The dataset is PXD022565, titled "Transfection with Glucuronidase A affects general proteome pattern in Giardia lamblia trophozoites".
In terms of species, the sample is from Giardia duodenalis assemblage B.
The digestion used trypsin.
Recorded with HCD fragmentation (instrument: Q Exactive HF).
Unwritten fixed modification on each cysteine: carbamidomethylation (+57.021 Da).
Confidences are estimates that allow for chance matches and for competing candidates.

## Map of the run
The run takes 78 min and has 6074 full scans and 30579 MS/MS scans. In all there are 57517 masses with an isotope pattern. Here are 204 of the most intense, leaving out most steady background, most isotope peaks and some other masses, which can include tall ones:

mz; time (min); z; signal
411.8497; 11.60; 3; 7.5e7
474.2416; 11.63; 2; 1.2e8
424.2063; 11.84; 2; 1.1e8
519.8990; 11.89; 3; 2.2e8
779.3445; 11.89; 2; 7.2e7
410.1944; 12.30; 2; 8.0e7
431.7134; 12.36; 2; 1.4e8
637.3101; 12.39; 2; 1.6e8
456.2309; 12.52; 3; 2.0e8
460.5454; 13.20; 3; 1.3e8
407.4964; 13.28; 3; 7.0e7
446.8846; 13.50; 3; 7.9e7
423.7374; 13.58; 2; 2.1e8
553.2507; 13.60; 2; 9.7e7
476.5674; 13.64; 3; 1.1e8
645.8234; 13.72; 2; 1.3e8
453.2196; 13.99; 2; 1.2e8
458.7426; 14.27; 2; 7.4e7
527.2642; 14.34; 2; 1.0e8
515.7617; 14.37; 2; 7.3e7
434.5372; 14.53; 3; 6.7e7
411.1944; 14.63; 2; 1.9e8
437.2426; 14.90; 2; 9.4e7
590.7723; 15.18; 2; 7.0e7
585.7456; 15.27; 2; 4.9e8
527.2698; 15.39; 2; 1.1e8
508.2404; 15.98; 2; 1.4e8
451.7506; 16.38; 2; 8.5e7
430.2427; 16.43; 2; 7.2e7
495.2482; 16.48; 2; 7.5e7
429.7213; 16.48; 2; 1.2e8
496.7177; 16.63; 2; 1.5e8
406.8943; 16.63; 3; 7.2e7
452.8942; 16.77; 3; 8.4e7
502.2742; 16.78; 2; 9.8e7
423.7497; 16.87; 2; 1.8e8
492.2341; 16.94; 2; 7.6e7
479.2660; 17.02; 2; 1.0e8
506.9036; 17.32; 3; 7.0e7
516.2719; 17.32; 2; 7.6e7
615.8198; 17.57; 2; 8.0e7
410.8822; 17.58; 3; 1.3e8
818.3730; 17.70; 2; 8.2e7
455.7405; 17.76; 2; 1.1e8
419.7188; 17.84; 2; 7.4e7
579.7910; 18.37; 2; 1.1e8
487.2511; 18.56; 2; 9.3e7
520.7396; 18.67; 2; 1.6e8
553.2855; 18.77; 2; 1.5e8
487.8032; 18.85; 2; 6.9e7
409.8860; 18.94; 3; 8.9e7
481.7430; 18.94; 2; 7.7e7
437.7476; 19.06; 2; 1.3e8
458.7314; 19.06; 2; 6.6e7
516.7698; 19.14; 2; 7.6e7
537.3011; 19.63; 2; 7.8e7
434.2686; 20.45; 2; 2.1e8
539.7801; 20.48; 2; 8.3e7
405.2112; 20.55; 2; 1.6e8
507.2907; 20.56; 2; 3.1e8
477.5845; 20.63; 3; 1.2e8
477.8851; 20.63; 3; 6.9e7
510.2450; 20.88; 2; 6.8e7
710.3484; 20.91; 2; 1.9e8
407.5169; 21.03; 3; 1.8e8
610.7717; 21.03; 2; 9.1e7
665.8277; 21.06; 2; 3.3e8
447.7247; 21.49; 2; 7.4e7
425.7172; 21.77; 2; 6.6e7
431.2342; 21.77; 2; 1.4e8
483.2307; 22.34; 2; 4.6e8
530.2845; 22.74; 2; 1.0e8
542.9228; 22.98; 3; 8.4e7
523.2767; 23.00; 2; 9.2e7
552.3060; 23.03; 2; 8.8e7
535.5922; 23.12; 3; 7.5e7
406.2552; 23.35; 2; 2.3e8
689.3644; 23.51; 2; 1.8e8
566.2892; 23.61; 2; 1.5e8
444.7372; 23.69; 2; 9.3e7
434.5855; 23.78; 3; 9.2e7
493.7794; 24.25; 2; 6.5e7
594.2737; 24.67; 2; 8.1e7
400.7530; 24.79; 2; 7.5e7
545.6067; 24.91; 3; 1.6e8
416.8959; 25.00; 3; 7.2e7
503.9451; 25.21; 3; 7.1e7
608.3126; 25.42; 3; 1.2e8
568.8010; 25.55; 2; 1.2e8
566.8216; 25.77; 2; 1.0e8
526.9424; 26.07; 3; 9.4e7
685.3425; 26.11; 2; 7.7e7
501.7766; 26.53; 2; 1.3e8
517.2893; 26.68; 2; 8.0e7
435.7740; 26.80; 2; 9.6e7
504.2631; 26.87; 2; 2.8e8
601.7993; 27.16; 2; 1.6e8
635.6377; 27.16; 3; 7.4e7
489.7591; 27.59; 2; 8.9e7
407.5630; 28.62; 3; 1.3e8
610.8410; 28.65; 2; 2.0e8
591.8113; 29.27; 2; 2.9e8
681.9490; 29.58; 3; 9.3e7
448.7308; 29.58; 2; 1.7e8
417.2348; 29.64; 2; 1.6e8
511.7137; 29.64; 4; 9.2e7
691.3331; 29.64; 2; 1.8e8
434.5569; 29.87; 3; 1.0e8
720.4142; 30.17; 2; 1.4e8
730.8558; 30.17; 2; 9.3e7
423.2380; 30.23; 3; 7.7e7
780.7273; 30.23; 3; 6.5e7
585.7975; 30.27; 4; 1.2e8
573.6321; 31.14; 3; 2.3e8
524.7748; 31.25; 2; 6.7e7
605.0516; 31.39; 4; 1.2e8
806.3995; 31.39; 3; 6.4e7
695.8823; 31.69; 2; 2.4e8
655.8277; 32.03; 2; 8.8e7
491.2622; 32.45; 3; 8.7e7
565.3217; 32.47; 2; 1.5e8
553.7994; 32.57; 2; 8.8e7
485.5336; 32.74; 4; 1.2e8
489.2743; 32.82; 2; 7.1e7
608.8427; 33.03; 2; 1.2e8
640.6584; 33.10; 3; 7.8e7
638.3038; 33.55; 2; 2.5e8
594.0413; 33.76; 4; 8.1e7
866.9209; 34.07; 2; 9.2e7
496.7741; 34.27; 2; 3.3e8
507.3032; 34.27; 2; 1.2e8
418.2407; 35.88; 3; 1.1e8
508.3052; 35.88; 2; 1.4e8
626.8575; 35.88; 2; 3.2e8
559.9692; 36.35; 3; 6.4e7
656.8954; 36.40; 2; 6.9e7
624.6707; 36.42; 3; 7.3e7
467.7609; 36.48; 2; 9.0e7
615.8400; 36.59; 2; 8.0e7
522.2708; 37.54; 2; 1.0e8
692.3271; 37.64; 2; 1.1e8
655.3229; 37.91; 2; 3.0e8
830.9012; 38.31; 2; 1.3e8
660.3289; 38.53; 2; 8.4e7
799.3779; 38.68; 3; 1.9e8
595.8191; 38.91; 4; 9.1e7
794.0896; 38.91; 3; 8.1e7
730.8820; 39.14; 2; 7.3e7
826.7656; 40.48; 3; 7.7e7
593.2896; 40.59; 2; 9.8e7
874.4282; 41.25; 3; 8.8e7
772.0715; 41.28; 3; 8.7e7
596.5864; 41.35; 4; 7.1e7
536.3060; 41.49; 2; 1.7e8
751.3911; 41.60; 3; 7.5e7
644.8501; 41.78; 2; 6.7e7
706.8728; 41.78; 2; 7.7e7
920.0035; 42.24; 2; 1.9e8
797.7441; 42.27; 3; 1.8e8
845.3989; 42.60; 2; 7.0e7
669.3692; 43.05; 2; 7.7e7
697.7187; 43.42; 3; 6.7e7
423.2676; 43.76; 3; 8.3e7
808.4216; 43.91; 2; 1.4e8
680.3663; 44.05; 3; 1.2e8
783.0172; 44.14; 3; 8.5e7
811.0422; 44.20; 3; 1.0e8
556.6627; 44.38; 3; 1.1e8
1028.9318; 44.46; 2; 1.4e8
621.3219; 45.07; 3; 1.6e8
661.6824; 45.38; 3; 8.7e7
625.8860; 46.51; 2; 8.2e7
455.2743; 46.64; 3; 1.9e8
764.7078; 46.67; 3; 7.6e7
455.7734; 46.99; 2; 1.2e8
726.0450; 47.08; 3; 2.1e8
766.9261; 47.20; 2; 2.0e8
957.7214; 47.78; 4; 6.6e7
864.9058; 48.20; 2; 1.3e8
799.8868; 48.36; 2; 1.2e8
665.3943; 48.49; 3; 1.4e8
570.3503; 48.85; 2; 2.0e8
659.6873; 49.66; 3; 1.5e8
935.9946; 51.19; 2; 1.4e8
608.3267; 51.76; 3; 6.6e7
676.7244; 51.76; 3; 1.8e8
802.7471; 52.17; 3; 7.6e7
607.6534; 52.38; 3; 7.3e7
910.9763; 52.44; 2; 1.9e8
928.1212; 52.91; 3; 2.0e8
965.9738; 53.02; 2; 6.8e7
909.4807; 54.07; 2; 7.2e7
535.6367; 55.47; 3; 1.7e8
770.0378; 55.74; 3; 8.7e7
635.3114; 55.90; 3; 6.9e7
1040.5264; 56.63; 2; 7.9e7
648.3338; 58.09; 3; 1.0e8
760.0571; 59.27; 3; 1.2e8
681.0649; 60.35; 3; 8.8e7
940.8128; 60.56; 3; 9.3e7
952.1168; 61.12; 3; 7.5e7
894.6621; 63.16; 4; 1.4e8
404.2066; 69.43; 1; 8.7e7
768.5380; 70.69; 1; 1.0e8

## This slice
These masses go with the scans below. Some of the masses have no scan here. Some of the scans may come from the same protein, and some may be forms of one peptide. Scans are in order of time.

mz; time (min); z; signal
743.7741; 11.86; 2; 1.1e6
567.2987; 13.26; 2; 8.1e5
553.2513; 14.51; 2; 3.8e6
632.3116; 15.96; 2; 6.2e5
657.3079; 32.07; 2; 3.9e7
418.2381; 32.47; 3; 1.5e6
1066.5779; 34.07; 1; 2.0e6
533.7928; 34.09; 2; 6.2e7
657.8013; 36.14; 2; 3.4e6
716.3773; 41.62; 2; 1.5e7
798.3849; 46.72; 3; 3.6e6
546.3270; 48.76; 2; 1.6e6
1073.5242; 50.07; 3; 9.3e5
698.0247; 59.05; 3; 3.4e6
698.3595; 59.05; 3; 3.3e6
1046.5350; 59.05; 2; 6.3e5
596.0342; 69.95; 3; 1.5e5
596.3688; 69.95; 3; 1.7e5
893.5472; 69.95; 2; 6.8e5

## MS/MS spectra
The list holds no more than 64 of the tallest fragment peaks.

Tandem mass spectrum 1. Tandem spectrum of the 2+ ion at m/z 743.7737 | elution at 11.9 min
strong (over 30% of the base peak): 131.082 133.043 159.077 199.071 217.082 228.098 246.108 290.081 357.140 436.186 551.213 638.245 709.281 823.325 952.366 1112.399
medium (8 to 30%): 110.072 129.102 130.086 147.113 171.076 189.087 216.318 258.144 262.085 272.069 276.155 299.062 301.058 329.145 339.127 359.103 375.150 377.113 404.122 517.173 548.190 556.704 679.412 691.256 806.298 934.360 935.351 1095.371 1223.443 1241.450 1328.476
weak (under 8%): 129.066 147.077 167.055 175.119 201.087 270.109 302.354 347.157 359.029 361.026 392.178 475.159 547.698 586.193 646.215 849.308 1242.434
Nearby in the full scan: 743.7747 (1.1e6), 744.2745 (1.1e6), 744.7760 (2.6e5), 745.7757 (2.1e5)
Fragment annotation: y1-H2O+ at 129.102, y1-NH3+ at 130.086, a2+ at 131.082, C(cam) immonium at 133.043, y1+ at 147.113, b2+ at 159.077, int SE-CO at 189.087, int SE-H2O at 199.071, int SE at 217.082, b3-H2O+ at 228.098, b3+ at 246.108, y2-H2O+ at 258.144, int EC-CO at 262.085, int EC-H2O at 272.069, y2+ at 276.155, int EC at 290.081, a4+ at 347.157, b4-H2O+ at 357.140, int SEC-H2O at 359.103, b4+ at 375.150, int SEC at 377.113, int CEN at 404.122, y3+ at 436.186, int CENA at 475.159, b5-H2O+ at 517.173, y9-H2O++ at 547.698, y9-NH3++ at 548.190, y4+ at 551.213, y9++ at 556.704, y5+ at 638.245, b6-H2O+ at 646.215, y12-H2O++ at 691.256, y6+ at 709.281, y7-NH3+ at 806.298, y7+ at 823.325, b8+ at 849.308, y8-H2O+ at 934.360, y8+ at 952.366, y9-NH3+ at 1095.371, y9+ at 1112.399, y10+ at 1241.450, y11+ at 1328.476
Interpretation: SASECENASDCEK
How sure: secure

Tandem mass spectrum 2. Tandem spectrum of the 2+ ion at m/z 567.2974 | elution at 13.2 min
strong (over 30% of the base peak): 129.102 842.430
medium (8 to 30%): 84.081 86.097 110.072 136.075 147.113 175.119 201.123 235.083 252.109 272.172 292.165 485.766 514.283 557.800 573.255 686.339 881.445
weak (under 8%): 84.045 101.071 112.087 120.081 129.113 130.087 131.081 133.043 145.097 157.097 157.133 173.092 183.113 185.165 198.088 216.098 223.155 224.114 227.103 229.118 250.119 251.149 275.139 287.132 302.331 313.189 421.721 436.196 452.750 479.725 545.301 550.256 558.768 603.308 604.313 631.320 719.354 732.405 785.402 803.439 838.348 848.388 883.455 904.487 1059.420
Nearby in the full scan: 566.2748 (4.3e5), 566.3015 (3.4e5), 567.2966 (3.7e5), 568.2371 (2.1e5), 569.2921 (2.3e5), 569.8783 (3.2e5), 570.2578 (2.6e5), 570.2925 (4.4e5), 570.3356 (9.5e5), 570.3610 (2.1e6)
Fragment annotation: K-NH3 immonium at 84.081, L/I immonium at 86.097, H immonium at 110.072, R-NH3 immonium at 112.087, R immonium at 129.113, C(cam) immonium at 133.043, Y immonium at 136.075, y1+ at 175.119, b2-NH3+ at 275.139, y4++ at 287.132, b2+ at 292.165, y7++ at 421.721, y3+ at 436.196, y8++ at 485.766, y4+ at 573.255, y5+ at 686.339, y6+ at 785.402, y7+ at 842.430
Interpretation: YKGVLHCTR
How sure: secure

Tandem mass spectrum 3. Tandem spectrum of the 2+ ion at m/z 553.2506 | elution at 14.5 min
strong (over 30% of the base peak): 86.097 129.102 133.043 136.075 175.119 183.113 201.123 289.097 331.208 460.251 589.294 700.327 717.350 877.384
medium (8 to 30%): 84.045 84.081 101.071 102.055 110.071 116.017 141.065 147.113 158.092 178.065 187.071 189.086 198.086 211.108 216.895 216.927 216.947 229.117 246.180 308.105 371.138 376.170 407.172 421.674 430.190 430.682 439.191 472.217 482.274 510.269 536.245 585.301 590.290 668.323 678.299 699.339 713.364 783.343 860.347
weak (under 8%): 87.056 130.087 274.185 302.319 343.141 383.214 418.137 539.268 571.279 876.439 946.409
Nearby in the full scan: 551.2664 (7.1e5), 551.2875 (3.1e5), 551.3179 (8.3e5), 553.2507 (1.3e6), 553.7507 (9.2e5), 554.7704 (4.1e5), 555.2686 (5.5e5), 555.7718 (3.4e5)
Fragment annotation: E-H2O immonium at 84.045, Q immonium at 101.071, a1+ at 102.055, C(cam) immonium at 133.043, y1-NH3+ at 158.092, y1+ at 175.119, int EG at 187.071, a2+ at 201.123, b2-H2O+ at 211.108, b2+ at 229.117, y2+ at 274.185, int CQ at 289.097, y3+ at 331.208, b3-H2O+ at 371.138, int CQE at 418.137, y7-H2O++ at 430.190, y7-NH3++ at 430.682, y7++ at 439.191, y4+ at 460.251, y5-H2O+ at 571.279, y5+ at 589.294, y6-H2O+ at 699.339, y6-NH3+ at 700.327, y6+ at 717.350, y7-NH3+ at 860.347, y7+ at 877.384
Interpretation: EVCQEEGVR
How sure: secure

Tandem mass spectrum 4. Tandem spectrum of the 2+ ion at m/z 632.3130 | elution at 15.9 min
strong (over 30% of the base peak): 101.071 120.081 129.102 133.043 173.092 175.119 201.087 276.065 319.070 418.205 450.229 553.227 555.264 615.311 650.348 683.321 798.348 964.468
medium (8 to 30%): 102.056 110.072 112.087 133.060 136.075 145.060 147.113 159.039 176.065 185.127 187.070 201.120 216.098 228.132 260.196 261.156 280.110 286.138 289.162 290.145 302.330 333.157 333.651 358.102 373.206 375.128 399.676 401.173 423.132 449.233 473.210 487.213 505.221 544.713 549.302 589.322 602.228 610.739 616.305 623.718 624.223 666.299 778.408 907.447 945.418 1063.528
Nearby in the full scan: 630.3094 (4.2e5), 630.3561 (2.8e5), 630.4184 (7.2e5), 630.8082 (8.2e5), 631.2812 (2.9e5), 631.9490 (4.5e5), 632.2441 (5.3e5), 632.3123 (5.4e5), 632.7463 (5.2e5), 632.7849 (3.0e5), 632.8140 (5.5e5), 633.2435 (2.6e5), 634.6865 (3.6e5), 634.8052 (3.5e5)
Fragment annotation: Q immonium at 101.071, E immonium at 102.056, R-NH3 immonium at 112.087, a2+ at 173.092, y1+ at 175.119, b2+ at 201.087, int EVG at 286.138, y4+ at 450.229, y5+ at 549.302, y6+ at 650.348, y7+ at 778.408, y8+ at 907.447, y9+ at 964.468, y10+ at 1063.528
Interpretation: AEVGEQTVSTSR
How sure: secure

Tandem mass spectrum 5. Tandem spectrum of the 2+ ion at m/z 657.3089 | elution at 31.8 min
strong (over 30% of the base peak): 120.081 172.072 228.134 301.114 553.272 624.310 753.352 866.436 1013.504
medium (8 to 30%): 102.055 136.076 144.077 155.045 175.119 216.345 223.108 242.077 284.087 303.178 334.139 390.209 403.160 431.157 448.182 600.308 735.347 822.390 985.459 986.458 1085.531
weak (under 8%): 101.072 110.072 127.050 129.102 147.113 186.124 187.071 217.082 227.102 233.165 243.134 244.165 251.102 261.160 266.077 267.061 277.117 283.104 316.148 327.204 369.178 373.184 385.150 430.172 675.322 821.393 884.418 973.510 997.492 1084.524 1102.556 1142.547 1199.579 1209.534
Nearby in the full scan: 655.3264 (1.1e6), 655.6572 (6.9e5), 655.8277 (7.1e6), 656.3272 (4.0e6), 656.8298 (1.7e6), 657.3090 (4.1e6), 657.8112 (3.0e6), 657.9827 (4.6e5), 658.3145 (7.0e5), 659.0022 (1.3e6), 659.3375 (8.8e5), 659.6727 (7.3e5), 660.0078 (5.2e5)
Fragment annotation: E immonium at 102.055, F immonium at 120.081, Y immonium at 136.076, a2+ at 144.077, b2-NH3+ at 155.045, b2+ at 172.072, y1+ at 175.119, int GE at 187.071, int YS-CO at 223.108, int FL-CO at 233.165, int LE at 243.134, int YS at 251.102, int FL at 261.160, int EF at 277.117, b3-H2O+ at 283.104, b3-NH3+ at 284.087, b3+ at 301.114, y3+ at 303.178, int GEF at 334.139, y4-NH3+ at 373.184, y4+ at 390.209, b4-H2O+ at 430.172, b4-NH3+ at 431.157, b4+ at 448.182, y5+ at 553.272, y6+ at 624.310, y7-H2O+ at 735.347, y7+ at 753.352, y8+ at 866.436, y9+ at 1013.504, y10+ at 1142.547, y11+ at 1199.579
Interpretation: NGEFLEAYSGAR
How sure: secure

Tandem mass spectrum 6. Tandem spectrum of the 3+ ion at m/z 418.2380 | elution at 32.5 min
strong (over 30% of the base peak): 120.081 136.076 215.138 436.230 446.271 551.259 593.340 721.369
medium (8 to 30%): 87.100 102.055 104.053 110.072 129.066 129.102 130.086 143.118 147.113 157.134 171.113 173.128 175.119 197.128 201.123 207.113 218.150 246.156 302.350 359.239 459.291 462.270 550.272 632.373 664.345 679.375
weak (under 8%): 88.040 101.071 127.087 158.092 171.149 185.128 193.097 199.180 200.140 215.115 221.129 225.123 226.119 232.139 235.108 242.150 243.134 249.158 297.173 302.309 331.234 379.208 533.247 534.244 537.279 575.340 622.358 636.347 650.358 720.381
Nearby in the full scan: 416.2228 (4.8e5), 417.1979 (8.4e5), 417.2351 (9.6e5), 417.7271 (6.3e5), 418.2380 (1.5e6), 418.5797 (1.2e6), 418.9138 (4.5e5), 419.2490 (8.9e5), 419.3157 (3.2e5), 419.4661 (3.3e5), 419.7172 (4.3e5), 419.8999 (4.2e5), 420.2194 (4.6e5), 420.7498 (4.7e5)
Fragment annotation: E immonium at 102.055, y1-NH3+ at 158.092, y1+ at 175.119, b2+ at 197.128, y2+ at 246.156, y3+ at 359.239, y4+ at 446.271
Interpretation: VPLSPPESSIAR
How sure: favoured

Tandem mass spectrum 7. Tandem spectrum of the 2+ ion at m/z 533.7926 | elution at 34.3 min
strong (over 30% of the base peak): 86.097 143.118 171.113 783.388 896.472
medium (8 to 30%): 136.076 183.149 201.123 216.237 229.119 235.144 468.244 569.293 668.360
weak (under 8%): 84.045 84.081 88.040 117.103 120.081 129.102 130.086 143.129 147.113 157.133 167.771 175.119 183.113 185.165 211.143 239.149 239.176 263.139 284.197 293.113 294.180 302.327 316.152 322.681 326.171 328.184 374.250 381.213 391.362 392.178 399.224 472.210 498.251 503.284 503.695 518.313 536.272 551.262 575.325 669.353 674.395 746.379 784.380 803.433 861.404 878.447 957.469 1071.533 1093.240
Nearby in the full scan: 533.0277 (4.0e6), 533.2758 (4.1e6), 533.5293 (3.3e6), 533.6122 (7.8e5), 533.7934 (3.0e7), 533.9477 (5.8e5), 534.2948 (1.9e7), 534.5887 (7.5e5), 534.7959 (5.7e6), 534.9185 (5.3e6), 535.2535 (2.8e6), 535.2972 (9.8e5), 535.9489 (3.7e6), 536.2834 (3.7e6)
Fragment annotation: K-NH3 immonium at 84.081, L/I immonium at 86.097, D immonium at 88.040, F immonium at 120.081, y1-H2O+ at 129.102, y1-NH3+ at 130.086, a2+ at 143.118, y1+ at 147.113, b2+ at 171.113, int VT-H2O at 183.113, int VT at 201.123, int LD at 229.119, b3+ at 284.197, y2+ at 294.180, int DVT at 316.152, y6-NH3++ at 326.171, int VLD at 328.184, y3+ at 381.213, b4+ at 399.224, y4+ at 468.244, y5+ at 569.293, y6+ at 668.360, y7+ at 783.388, y8+ at 896.472
Interpretation: AVLDVTSSFK
How sure: secure

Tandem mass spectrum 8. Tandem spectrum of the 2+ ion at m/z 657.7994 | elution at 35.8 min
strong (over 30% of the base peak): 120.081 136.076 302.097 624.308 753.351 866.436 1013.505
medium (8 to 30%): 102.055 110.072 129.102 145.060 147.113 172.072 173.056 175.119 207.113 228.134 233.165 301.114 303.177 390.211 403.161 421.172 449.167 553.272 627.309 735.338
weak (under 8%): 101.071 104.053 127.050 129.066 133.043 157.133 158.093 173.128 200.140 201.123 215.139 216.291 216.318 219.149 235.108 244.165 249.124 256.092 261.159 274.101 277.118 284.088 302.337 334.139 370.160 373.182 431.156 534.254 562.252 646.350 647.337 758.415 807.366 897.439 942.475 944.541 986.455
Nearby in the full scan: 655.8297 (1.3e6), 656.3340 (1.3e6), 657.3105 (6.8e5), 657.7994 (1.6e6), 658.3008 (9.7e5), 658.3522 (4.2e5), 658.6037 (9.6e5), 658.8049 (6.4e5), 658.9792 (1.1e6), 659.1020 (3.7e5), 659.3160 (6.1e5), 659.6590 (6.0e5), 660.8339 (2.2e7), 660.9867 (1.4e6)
Relative to scan 5, the neutral mass is about 0.98 Da heavier. Shared peaks include that scan's y1+, y3+, y4+, y5+, y6+, y7+, y8+ and y9+. Shifted by that mass: that scan's b2+ to 173.056, b3+ to 302.097, b4+ to 449.167.
Fragment annotation: int GA-CO at 101.071, E immonium at 102.055, F immonium at 120.081, int GA at 129.066, Y immonium at 136.076, a2+ at 145.060, y1-NH3+ at 158.093, b2+ at 173.056, y1+ at 175.119, int AY-CO at 207.113, int FL-CO at 233.165, int AY at 235.108, int EF-CO at 249.124, int FL at 261.159, a3+ at 274.101, int EF at 277.118, b3-H2O+ at 284.088, b3+ at 302.097, y3+ at 303.177, int GEF at 334.139, y4-NH3+ at 373.182, y4+ at 390.211, a4+ at 421.172, b4-H2O+ at 431.156, b4+ at 449.167, a5+ at 534.254, y5+ at 553.272, b5+ at 562.252, y6+ at 624.308, y7-H2O+ at 735.338, y7+ at 753.351, y8+ at 866.436, y9+ at 1013.505
Interpretation: N[Deamidated]GEFLEAYSGAR
How sure: secure

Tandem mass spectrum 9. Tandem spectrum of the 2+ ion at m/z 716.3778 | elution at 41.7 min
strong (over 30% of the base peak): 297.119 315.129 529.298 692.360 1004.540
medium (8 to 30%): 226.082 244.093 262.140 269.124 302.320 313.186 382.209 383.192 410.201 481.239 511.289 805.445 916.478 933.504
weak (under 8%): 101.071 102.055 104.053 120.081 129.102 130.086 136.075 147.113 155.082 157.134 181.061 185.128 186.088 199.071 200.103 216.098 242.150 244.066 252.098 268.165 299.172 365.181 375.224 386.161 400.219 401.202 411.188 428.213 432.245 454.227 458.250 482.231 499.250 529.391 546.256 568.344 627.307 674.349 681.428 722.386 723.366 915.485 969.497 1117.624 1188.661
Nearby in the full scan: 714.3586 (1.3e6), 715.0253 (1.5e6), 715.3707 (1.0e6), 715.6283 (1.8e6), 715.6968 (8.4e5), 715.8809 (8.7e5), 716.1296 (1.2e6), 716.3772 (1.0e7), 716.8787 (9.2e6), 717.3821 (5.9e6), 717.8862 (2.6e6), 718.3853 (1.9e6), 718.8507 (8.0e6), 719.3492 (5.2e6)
Fragment annotation: Q immonium at 101.071, a1+ at 102.055, y1-H2O+ at 129.102, y1-NH3+ at 130.086, Y immonium at 136.075, y1+ at 147.113, int PG at 155.082, int AL-CO at 157.134, int AL at 185.128, int NA at 186.088, int AQ at 200.103, a2+ at 216.098, b2-H2O+ at 226.082, int QL at 242.150, b2+ at 244.093, y2+ at 262.140, int PGL at 268.165, b3-H2O+ at 297.119, int NAL at 299.172, int LAQ at 313.186, b3+ at 315.129, y3+ at 375.224, int PGLD at 383.192, a4+ at 400.219, b4-H2O+ at 410.201, b4-NH3+ at 411.188, b4+ at 428.213, y4+ at 432.245, y8-H2O++ at 458.250, b5-H2O+ at 481.239, b5+ at 499.250, y5-H2O+ at 511.289, y5+ at 529.298, b6+ at 627.307, y6-H2O+ at 674.349, y6+ at 692.360, b7-H2O+ at 722.386, b7-NH3+ at 723.366, y7+ at 805.445, y8-H2O+ at 915.485, y8-NH3+ at 916.478, y8+ at 933.504, y9+ at 1004.540, y10+ at 1117.624, y11+ at 1188.661
Interpretation: ENALAQLYPGLDK
How sure: secure

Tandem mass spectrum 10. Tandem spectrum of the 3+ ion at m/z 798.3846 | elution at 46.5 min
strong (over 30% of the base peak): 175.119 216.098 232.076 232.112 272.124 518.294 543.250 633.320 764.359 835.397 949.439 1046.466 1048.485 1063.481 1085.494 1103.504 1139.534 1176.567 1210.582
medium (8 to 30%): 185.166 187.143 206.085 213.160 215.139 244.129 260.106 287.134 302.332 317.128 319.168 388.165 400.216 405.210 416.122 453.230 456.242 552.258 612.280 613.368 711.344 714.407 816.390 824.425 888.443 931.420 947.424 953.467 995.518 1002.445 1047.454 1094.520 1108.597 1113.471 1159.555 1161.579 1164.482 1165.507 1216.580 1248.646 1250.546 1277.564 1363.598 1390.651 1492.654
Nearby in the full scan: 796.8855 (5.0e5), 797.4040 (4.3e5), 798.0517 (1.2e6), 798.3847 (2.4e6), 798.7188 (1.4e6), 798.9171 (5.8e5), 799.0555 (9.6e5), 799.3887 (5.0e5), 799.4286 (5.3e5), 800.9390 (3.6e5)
Fragment annotation: y1+ at 175.119, int TL-CO at 187.143, int TL at 215.139, b2+ at 232.076, int CV-CO at 232.112, int DK at 244.129, int CV at 260.106, y2-NH3+ at 287.134, int NAM at 317.128, y3+ at 405.210, y4+ at 518.294, b10-H2O++ at 543.250, b10++ at 552.258, y5+ at 633.320, y6+ at 764.359, b7+ at 816.390, y7+ at 835.397, b8+ at 931.420, y8+ at 949.439, b9+ at 1002.445, y9-NH3+ at 1046.466, y9+ at 1063.481, b10-H2O+ at 1085.494, b10+ at 1103.504, y10+ at 1176.567, b11+ at 1216.580
Interpretation: ACVDKLEDATLLNNAMDLTER via the M+1 peak
How sure: secure

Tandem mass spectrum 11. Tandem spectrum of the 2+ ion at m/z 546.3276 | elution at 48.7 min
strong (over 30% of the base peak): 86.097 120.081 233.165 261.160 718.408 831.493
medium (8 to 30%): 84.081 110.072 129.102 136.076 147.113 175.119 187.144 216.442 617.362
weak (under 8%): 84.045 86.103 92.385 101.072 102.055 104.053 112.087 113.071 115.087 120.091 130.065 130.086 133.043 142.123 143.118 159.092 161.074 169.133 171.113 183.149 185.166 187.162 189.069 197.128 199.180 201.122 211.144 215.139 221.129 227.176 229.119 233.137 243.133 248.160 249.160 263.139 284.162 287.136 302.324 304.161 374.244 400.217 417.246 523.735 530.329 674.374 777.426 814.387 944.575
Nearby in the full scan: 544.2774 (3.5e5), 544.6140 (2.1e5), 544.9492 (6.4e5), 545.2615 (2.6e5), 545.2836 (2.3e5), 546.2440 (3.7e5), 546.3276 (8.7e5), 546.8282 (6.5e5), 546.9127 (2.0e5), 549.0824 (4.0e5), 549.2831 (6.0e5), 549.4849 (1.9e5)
Fragment annotation: E-H2O immonium at 84.045, L/I immonium at 86.097, E immonium at 102.055, R-NH3 immonium at 112.087, F immonium at 120.081, y1+ at 175.119, int IT-CO at 187.144, int IT-H2O at 197.128, int LI-CO at 199.180, int SL at 201.122, int IT at 215.139, int LI at 227.176, a2+ at 233.165, int IE at 243.133, b2+ at 261.160, y2-NH3+ at 287.136, y2+ at 304.161, b3+ at 374.244, y3-NH3+ at 400.217, y3+ at 417.246, y4+ at 530.329, y5+ at 617.362, y6+ at 718.408, y7+ at 831.493, y8+ at 944.575
Interpretation: FLITSLIER
How sure: secure

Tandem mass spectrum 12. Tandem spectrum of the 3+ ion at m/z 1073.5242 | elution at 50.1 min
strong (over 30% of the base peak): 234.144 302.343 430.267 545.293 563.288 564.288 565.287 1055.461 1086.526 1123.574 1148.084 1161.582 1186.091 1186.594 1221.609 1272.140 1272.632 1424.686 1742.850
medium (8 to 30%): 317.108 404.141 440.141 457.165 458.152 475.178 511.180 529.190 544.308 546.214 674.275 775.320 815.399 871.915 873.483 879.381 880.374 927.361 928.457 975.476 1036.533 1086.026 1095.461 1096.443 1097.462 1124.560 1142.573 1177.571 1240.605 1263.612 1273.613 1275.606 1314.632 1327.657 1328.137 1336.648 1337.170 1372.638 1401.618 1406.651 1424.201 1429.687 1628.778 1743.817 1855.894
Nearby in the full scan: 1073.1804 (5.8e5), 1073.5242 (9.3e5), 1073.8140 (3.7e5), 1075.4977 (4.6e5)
Fragment annotation: y2+ at 234.144, int SND at 317.108, int SSND at 404.141, y4+ at 430.267, b5-H2O+ at 457.165, b5-NH3+ at 458.152, b5+ at 475.178, b6-NH3+ at 529.190, y5+ at 544.308, b6+ at 546.214, b7+ at 674.275, b8+ at 775.320, y16++ at 871.915, y8+ at 873.483, y17++ at 928.457, y9+ at 1036.533, y20++ at 1086.026, y20++ M+1 at 1086.526, y10+ at 1123.574, y21++ at 1142.573, y22-NH3++ at 1177.571, y22++ at 1186.091, y22++ M+1 at 1186.594, y23++ at 1221.609, y24-NH3++ at 1263.612, y24++ at 1272.140, y24++ M+1 at 1272.632, y25-NH3++ at 1327.657, b26-H2O++ at 1328.137, y13+ at 1424.686, y15+ at 1628.778, y16+ at 1742.850, y17+ at 1855.894
Interpretation: ASSNDAQTASLSDIINGFSDVSYSNKNPVSK via the M+2 peak
How sure: probable

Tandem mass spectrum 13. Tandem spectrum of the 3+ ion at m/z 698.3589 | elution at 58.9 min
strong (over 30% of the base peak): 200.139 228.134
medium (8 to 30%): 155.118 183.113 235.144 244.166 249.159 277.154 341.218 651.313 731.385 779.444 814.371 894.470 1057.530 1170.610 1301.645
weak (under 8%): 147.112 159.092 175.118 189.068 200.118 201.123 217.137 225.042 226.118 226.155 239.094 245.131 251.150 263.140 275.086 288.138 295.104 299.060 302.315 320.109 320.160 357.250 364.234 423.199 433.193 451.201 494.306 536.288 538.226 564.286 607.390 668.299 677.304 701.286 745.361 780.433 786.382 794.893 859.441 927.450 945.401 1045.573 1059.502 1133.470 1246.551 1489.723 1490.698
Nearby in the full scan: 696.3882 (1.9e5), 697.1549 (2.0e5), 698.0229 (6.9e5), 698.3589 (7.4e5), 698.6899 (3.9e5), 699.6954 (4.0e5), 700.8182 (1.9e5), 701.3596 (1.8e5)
Fragment annotation: y1+ at 147.112, int GM at 189.068, a2+ at 200.139, int ML-CO at 217.137, y2-H2O+ at 226.155, b2+ at 228.134, int YV-CO at 235.144, y2+ at 244.166, int ML at 245.131, int LY-CO at 249.159, int LH at 251.150, int YV at 263.140, int LY at 277.154, int VGM at 288.138, int GMM at 320.109, int YVG at 320.160, b3+ at 341.218, y3+ at 357.250, int LHL at 364.234, int GDLH at 423.199, int GMML at 433.193, int YVGM at 451.201, y4+ at 494.306, y5+ at 607.390, y13++ at 745.361, y7+ at 779.444, y14-NH3++ at 786.382, y14++ at 794.893, y8+ at 894.470, y9+ at 1057.530, y10+ at 1170.610, y11+ at 1301.645, y13+ at 1489.723
Interpretation: NILYVGMMLYDGDLHLPK via the M+1 peak
How sure: secure

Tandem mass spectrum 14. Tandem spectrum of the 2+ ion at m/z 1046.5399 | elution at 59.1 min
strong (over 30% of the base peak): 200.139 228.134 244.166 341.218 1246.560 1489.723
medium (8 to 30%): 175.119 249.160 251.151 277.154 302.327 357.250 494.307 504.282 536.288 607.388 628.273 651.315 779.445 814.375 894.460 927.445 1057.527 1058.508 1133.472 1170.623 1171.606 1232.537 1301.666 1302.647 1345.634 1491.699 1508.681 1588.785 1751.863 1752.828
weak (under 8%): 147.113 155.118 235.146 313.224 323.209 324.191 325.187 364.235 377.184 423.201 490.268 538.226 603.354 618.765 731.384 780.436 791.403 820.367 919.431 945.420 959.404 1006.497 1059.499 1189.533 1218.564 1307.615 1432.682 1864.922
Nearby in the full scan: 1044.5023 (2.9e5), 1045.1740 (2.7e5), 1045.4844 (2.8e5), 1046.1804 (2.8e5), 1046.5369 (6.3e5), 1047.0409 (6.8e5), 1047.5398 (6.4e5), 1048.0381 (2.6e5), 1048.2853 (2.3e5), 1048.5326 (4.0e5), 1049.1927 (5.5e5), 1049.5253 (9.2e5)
Fragment annotation: y1+ at 147.113, a2+ at 200.139, b2+ at 228.134, y2+ at 244.166, int LY-CO at 249.160, int LH at 251.151, int LY at 277.154, a3+ at 313.224, b3-H2O+ at 323.209, b3-NH3+ at 324.191, b3+ at 341.218, y3+ at 357.250, int LHL at 364.235, int GDLH at 423.201, y4+ at 494.307, b4+ at 504.282, b5+ at 603.354, y5+ at 607.388, y7+ at 779.445, b7+ at 791.403, y8+ at 894.460, y9+ at 1057.527, y10+ at 1170.623, y11+ at 1301.666, y12+ at 1432.682, y13+ at 1489.723, y14+ at 1588.785, y15+ at 1751.863, y16+ at 1864.922
Interpretation: NILYVGMMLYDGDLHLPK
How sure: probable

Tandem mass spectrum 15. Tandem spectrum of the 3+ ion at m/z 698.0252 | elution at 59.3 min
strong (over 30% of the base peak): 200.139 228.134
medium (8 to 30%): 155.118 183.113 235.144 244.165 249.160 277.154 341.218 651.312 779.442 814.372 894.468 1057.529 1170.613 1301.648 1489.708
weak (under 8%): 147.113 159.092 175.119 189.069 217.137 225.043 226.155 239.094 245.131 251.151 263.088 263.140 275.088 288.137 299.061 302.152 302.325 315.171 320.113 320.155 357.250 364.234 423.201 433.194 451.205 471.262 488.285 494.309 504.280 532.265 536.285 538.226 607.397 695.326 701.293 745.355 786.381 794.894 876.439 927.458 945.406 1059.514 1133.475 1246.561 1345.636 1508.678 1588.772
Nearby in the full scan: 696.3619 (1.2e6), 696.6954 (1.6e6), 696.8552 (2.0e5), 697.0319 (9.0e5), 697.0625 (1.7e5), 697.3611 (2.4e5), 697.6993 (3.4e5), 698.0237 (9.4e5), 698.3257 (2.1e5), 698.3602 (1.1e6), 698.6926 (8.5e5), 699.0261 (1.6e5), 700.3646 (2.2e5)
Same neutral mass as scan 14, in a different charge state and at about the same time. The peaks in common include that scan's y5+, y7+, y8+, y9+, y10+, y11+, y13+ and y14+.
Fragment annotation: y1+ at 147.113, int GM at 189.069, a2+ at 200.139, int ML-CO at 217.137, y2-H2O+ at 226.155, b2+ at 228.134, int YV-CO at 235.144, y2+ at 244.165, int ML at 245.131, int LY-CO at 249.160, int LH at 251.151, int MM at 263.088, int YV at 263.140, int LY at 277.154, int VGM at 288.137, b3+ at 341.218, y3+ at 357.250, int LHL at 364.234, int GDLH at 423.201, int GMML at 433.194, y4+ at 494.309, b4+ at 504.280, y5+ at 607.397, y13++ at 745.355, y7+ at 779.442, y14-NH3++ at 786.381, y14++ at 794.894, y15++ at 876.439, y8+ at 894.468, y9+ at 1057.529, y10+ at 1170.613, y11+ at 1301.648, y13+ at 1489.708, y14+ at 1588.772
Interpretation: NILYVGMMLYDGDLHLPK
How sure: secure

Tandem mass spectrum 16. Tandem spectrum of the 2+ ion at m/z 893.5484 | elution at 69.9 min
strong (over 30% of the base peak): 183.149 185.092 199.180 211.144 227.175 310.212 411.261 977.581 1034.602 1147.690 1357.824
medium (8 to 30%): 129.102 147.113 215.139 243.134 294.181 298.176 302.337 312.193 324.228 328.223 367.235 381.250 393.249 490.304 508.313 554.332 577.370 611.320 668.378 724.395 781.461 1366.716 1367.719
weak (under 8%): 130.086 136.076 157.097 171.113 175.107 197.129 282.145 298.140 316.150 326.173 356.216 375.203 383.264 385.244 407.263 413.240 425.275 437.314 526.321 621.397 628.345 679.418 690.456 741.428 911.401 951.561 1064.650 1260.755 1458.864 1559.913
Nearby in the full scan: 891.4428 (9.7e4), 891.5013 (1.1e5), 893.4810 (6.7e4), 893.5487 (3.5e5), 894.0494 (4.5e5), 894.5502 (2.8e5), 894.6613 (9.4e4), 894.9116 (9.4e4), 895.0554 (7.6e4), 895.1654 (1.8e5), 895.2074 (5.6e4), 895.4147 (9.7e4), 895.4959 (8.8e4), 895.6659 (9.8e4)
Fragment annotation: y1-H2O+ at 129.102, y1-NH3+ at 130.086, y1+ at 147.113, int IG at 171.113, int PI-CO at 183.149, int PV at 197.129, a2+ at 199.180, int PI at 211.144, int LT at 215.139, b2+ at 227.175, y2+ at 294.181, b3-H2O+ at 310.212, int TPI at 312.193, int PII at 324.228, b3+ at 328.223, int IGPV at 367.235, int LNF at 375.203, int PIIG at 381.250, y3+ at 407.263, b4-H2O+ at 411.261, int LTTP at 413.240, int TPII at 425.275, b5-H2O+ at 508.313, b5+ at 526.321, y4+ at 554.332, int PIIGPV at 577.370, b6-H2O+ at 621.397, y5+ at 668.378, y12++ at 679.418, y6+ at 781.461, y8+ at 977.581, y9+ at 1034.602, y10+ at 1147.690, y11+ at 1260.755, y12+ at 1357.824, y13+ at 1458.864, y14+ at 1559.913
Interpretation: LLTTPIIGPVLNFIFK
How sure: secure

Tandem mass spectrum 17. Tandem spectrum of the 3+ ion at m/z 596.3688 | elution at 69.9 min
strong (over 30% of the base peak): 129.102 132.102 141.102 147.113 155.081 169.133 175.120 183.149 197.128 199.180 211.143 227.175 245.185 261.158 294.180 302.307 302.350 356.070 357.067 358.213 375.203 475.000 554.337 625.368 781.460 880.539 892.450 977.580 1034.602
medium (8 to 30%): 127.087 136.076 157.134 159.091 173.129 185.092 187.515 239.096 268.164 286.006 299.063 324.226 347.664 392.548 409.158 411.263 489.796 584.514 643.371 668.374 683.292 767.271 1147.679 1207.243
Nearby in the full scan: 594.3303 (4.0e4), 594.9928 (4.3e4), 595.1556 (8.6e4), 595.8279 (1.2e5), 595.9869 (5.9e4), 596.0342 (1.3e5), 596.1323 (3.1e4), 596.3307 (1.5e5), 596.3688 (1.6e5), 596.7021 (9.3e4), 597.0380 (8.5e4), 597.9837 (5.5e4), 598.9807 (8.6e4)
Fragment annotation: y1-H2O+ at 129.102, y1+ at 147.113, a2+ at 199.180, b2+ at 227.175, int IGP at 268.164, y2+ at 294.180, int PII at 324.226, int LNF at 375.203, b4-H2O+ at 411.263, y4+ at 554.337, y5+ at 668.374, y6+ at 781.460, y7+ at 880.539, y8+ at 977.580, y9+ at 1034.602, y10+ at 1147.679
Interpretation: LLTTPIIGPVLNFIFK via the M+1 peak
How sure: secure

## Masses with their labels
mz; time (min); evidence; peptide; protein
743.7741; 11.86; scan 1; SASECENASDCEK; -
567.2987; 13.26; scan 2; YKGVLHCTR; -
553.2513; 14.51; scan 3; EVCQEEGVR; Protein disulfide isomerase PDI5/thiol disulfide oxidoreductase/ DsbA family protein (A0A132NTH6)
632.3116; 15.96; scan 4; AEVGEQTVSTSR; -
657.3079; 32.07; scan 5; NGEFLEAYSGAR; Protein disulfide isomerase PDI5/thiol disulfide oxidoreductase/ DsbA family protein (A0A132NTH6)
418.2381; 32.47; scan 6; VPLSPPESSIAR (uncertain); -
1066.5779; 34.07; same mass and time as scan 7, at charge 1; AVLDVTSSFK; Protein disulfide isomerase PDI5/thiol disulfide oxidoreductase/ DsbA family protein (A0A132NTH6)
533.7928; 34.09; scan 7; AVLDVTSSFK; Protein disulfide isomerase PDI5/thiol disulfide oxidoreductase/ DsbA family protein (A0A132NTH6)
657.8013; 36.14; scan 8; N[Deamidated]GEFLEAYSGAR; Protein disulfide isomerase PDI5/thiol disulfide oxidoreductase/ DsbA family protein (A0A132NTH6)
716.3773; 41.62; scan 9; ENALAQLYPGLDK; -
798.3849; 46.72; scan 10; ACVDKLEDATLLNNAMDLTER via the M+1 peak; -
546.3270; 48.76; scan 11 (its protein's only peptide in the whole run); FLITSLIER; Glucosamine 6-phosphate N-acetyltransferase (A0A132P042) (rests on one peptide)
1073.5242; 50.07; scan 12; ASSNDAQTASLSDIINGFSDVSYSNKNPVSK via the M+2 peak; -
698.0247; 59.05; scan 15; NILYVGMMLYDGDLHLPK; -
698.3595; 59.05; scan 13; NILYVGMMLYDGDLHLPK via the M+1 peak; -
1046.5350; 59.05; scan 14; NILYVGMMLYDGDLHLPK; -
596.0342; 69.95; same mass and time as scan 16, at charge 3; LLTTPIIGPVLNFIFK; -
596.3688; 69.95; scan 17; LLTTPIIGPVLNFIFK via the M+1 peak; -
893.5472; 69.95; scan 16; LLTTPIIGPVLNFIFK; -

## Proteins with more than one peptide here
- Scans 3, 5, 7 and 8: 3 peptides of Protein disulfide isomerase PDI5/thiol disulfide oxidoreductase/ DsbA family protein (QR46_2624, A0A132NTH6). These scans cover residues 14-23, 74-82 and 92-103 of its 116 residues.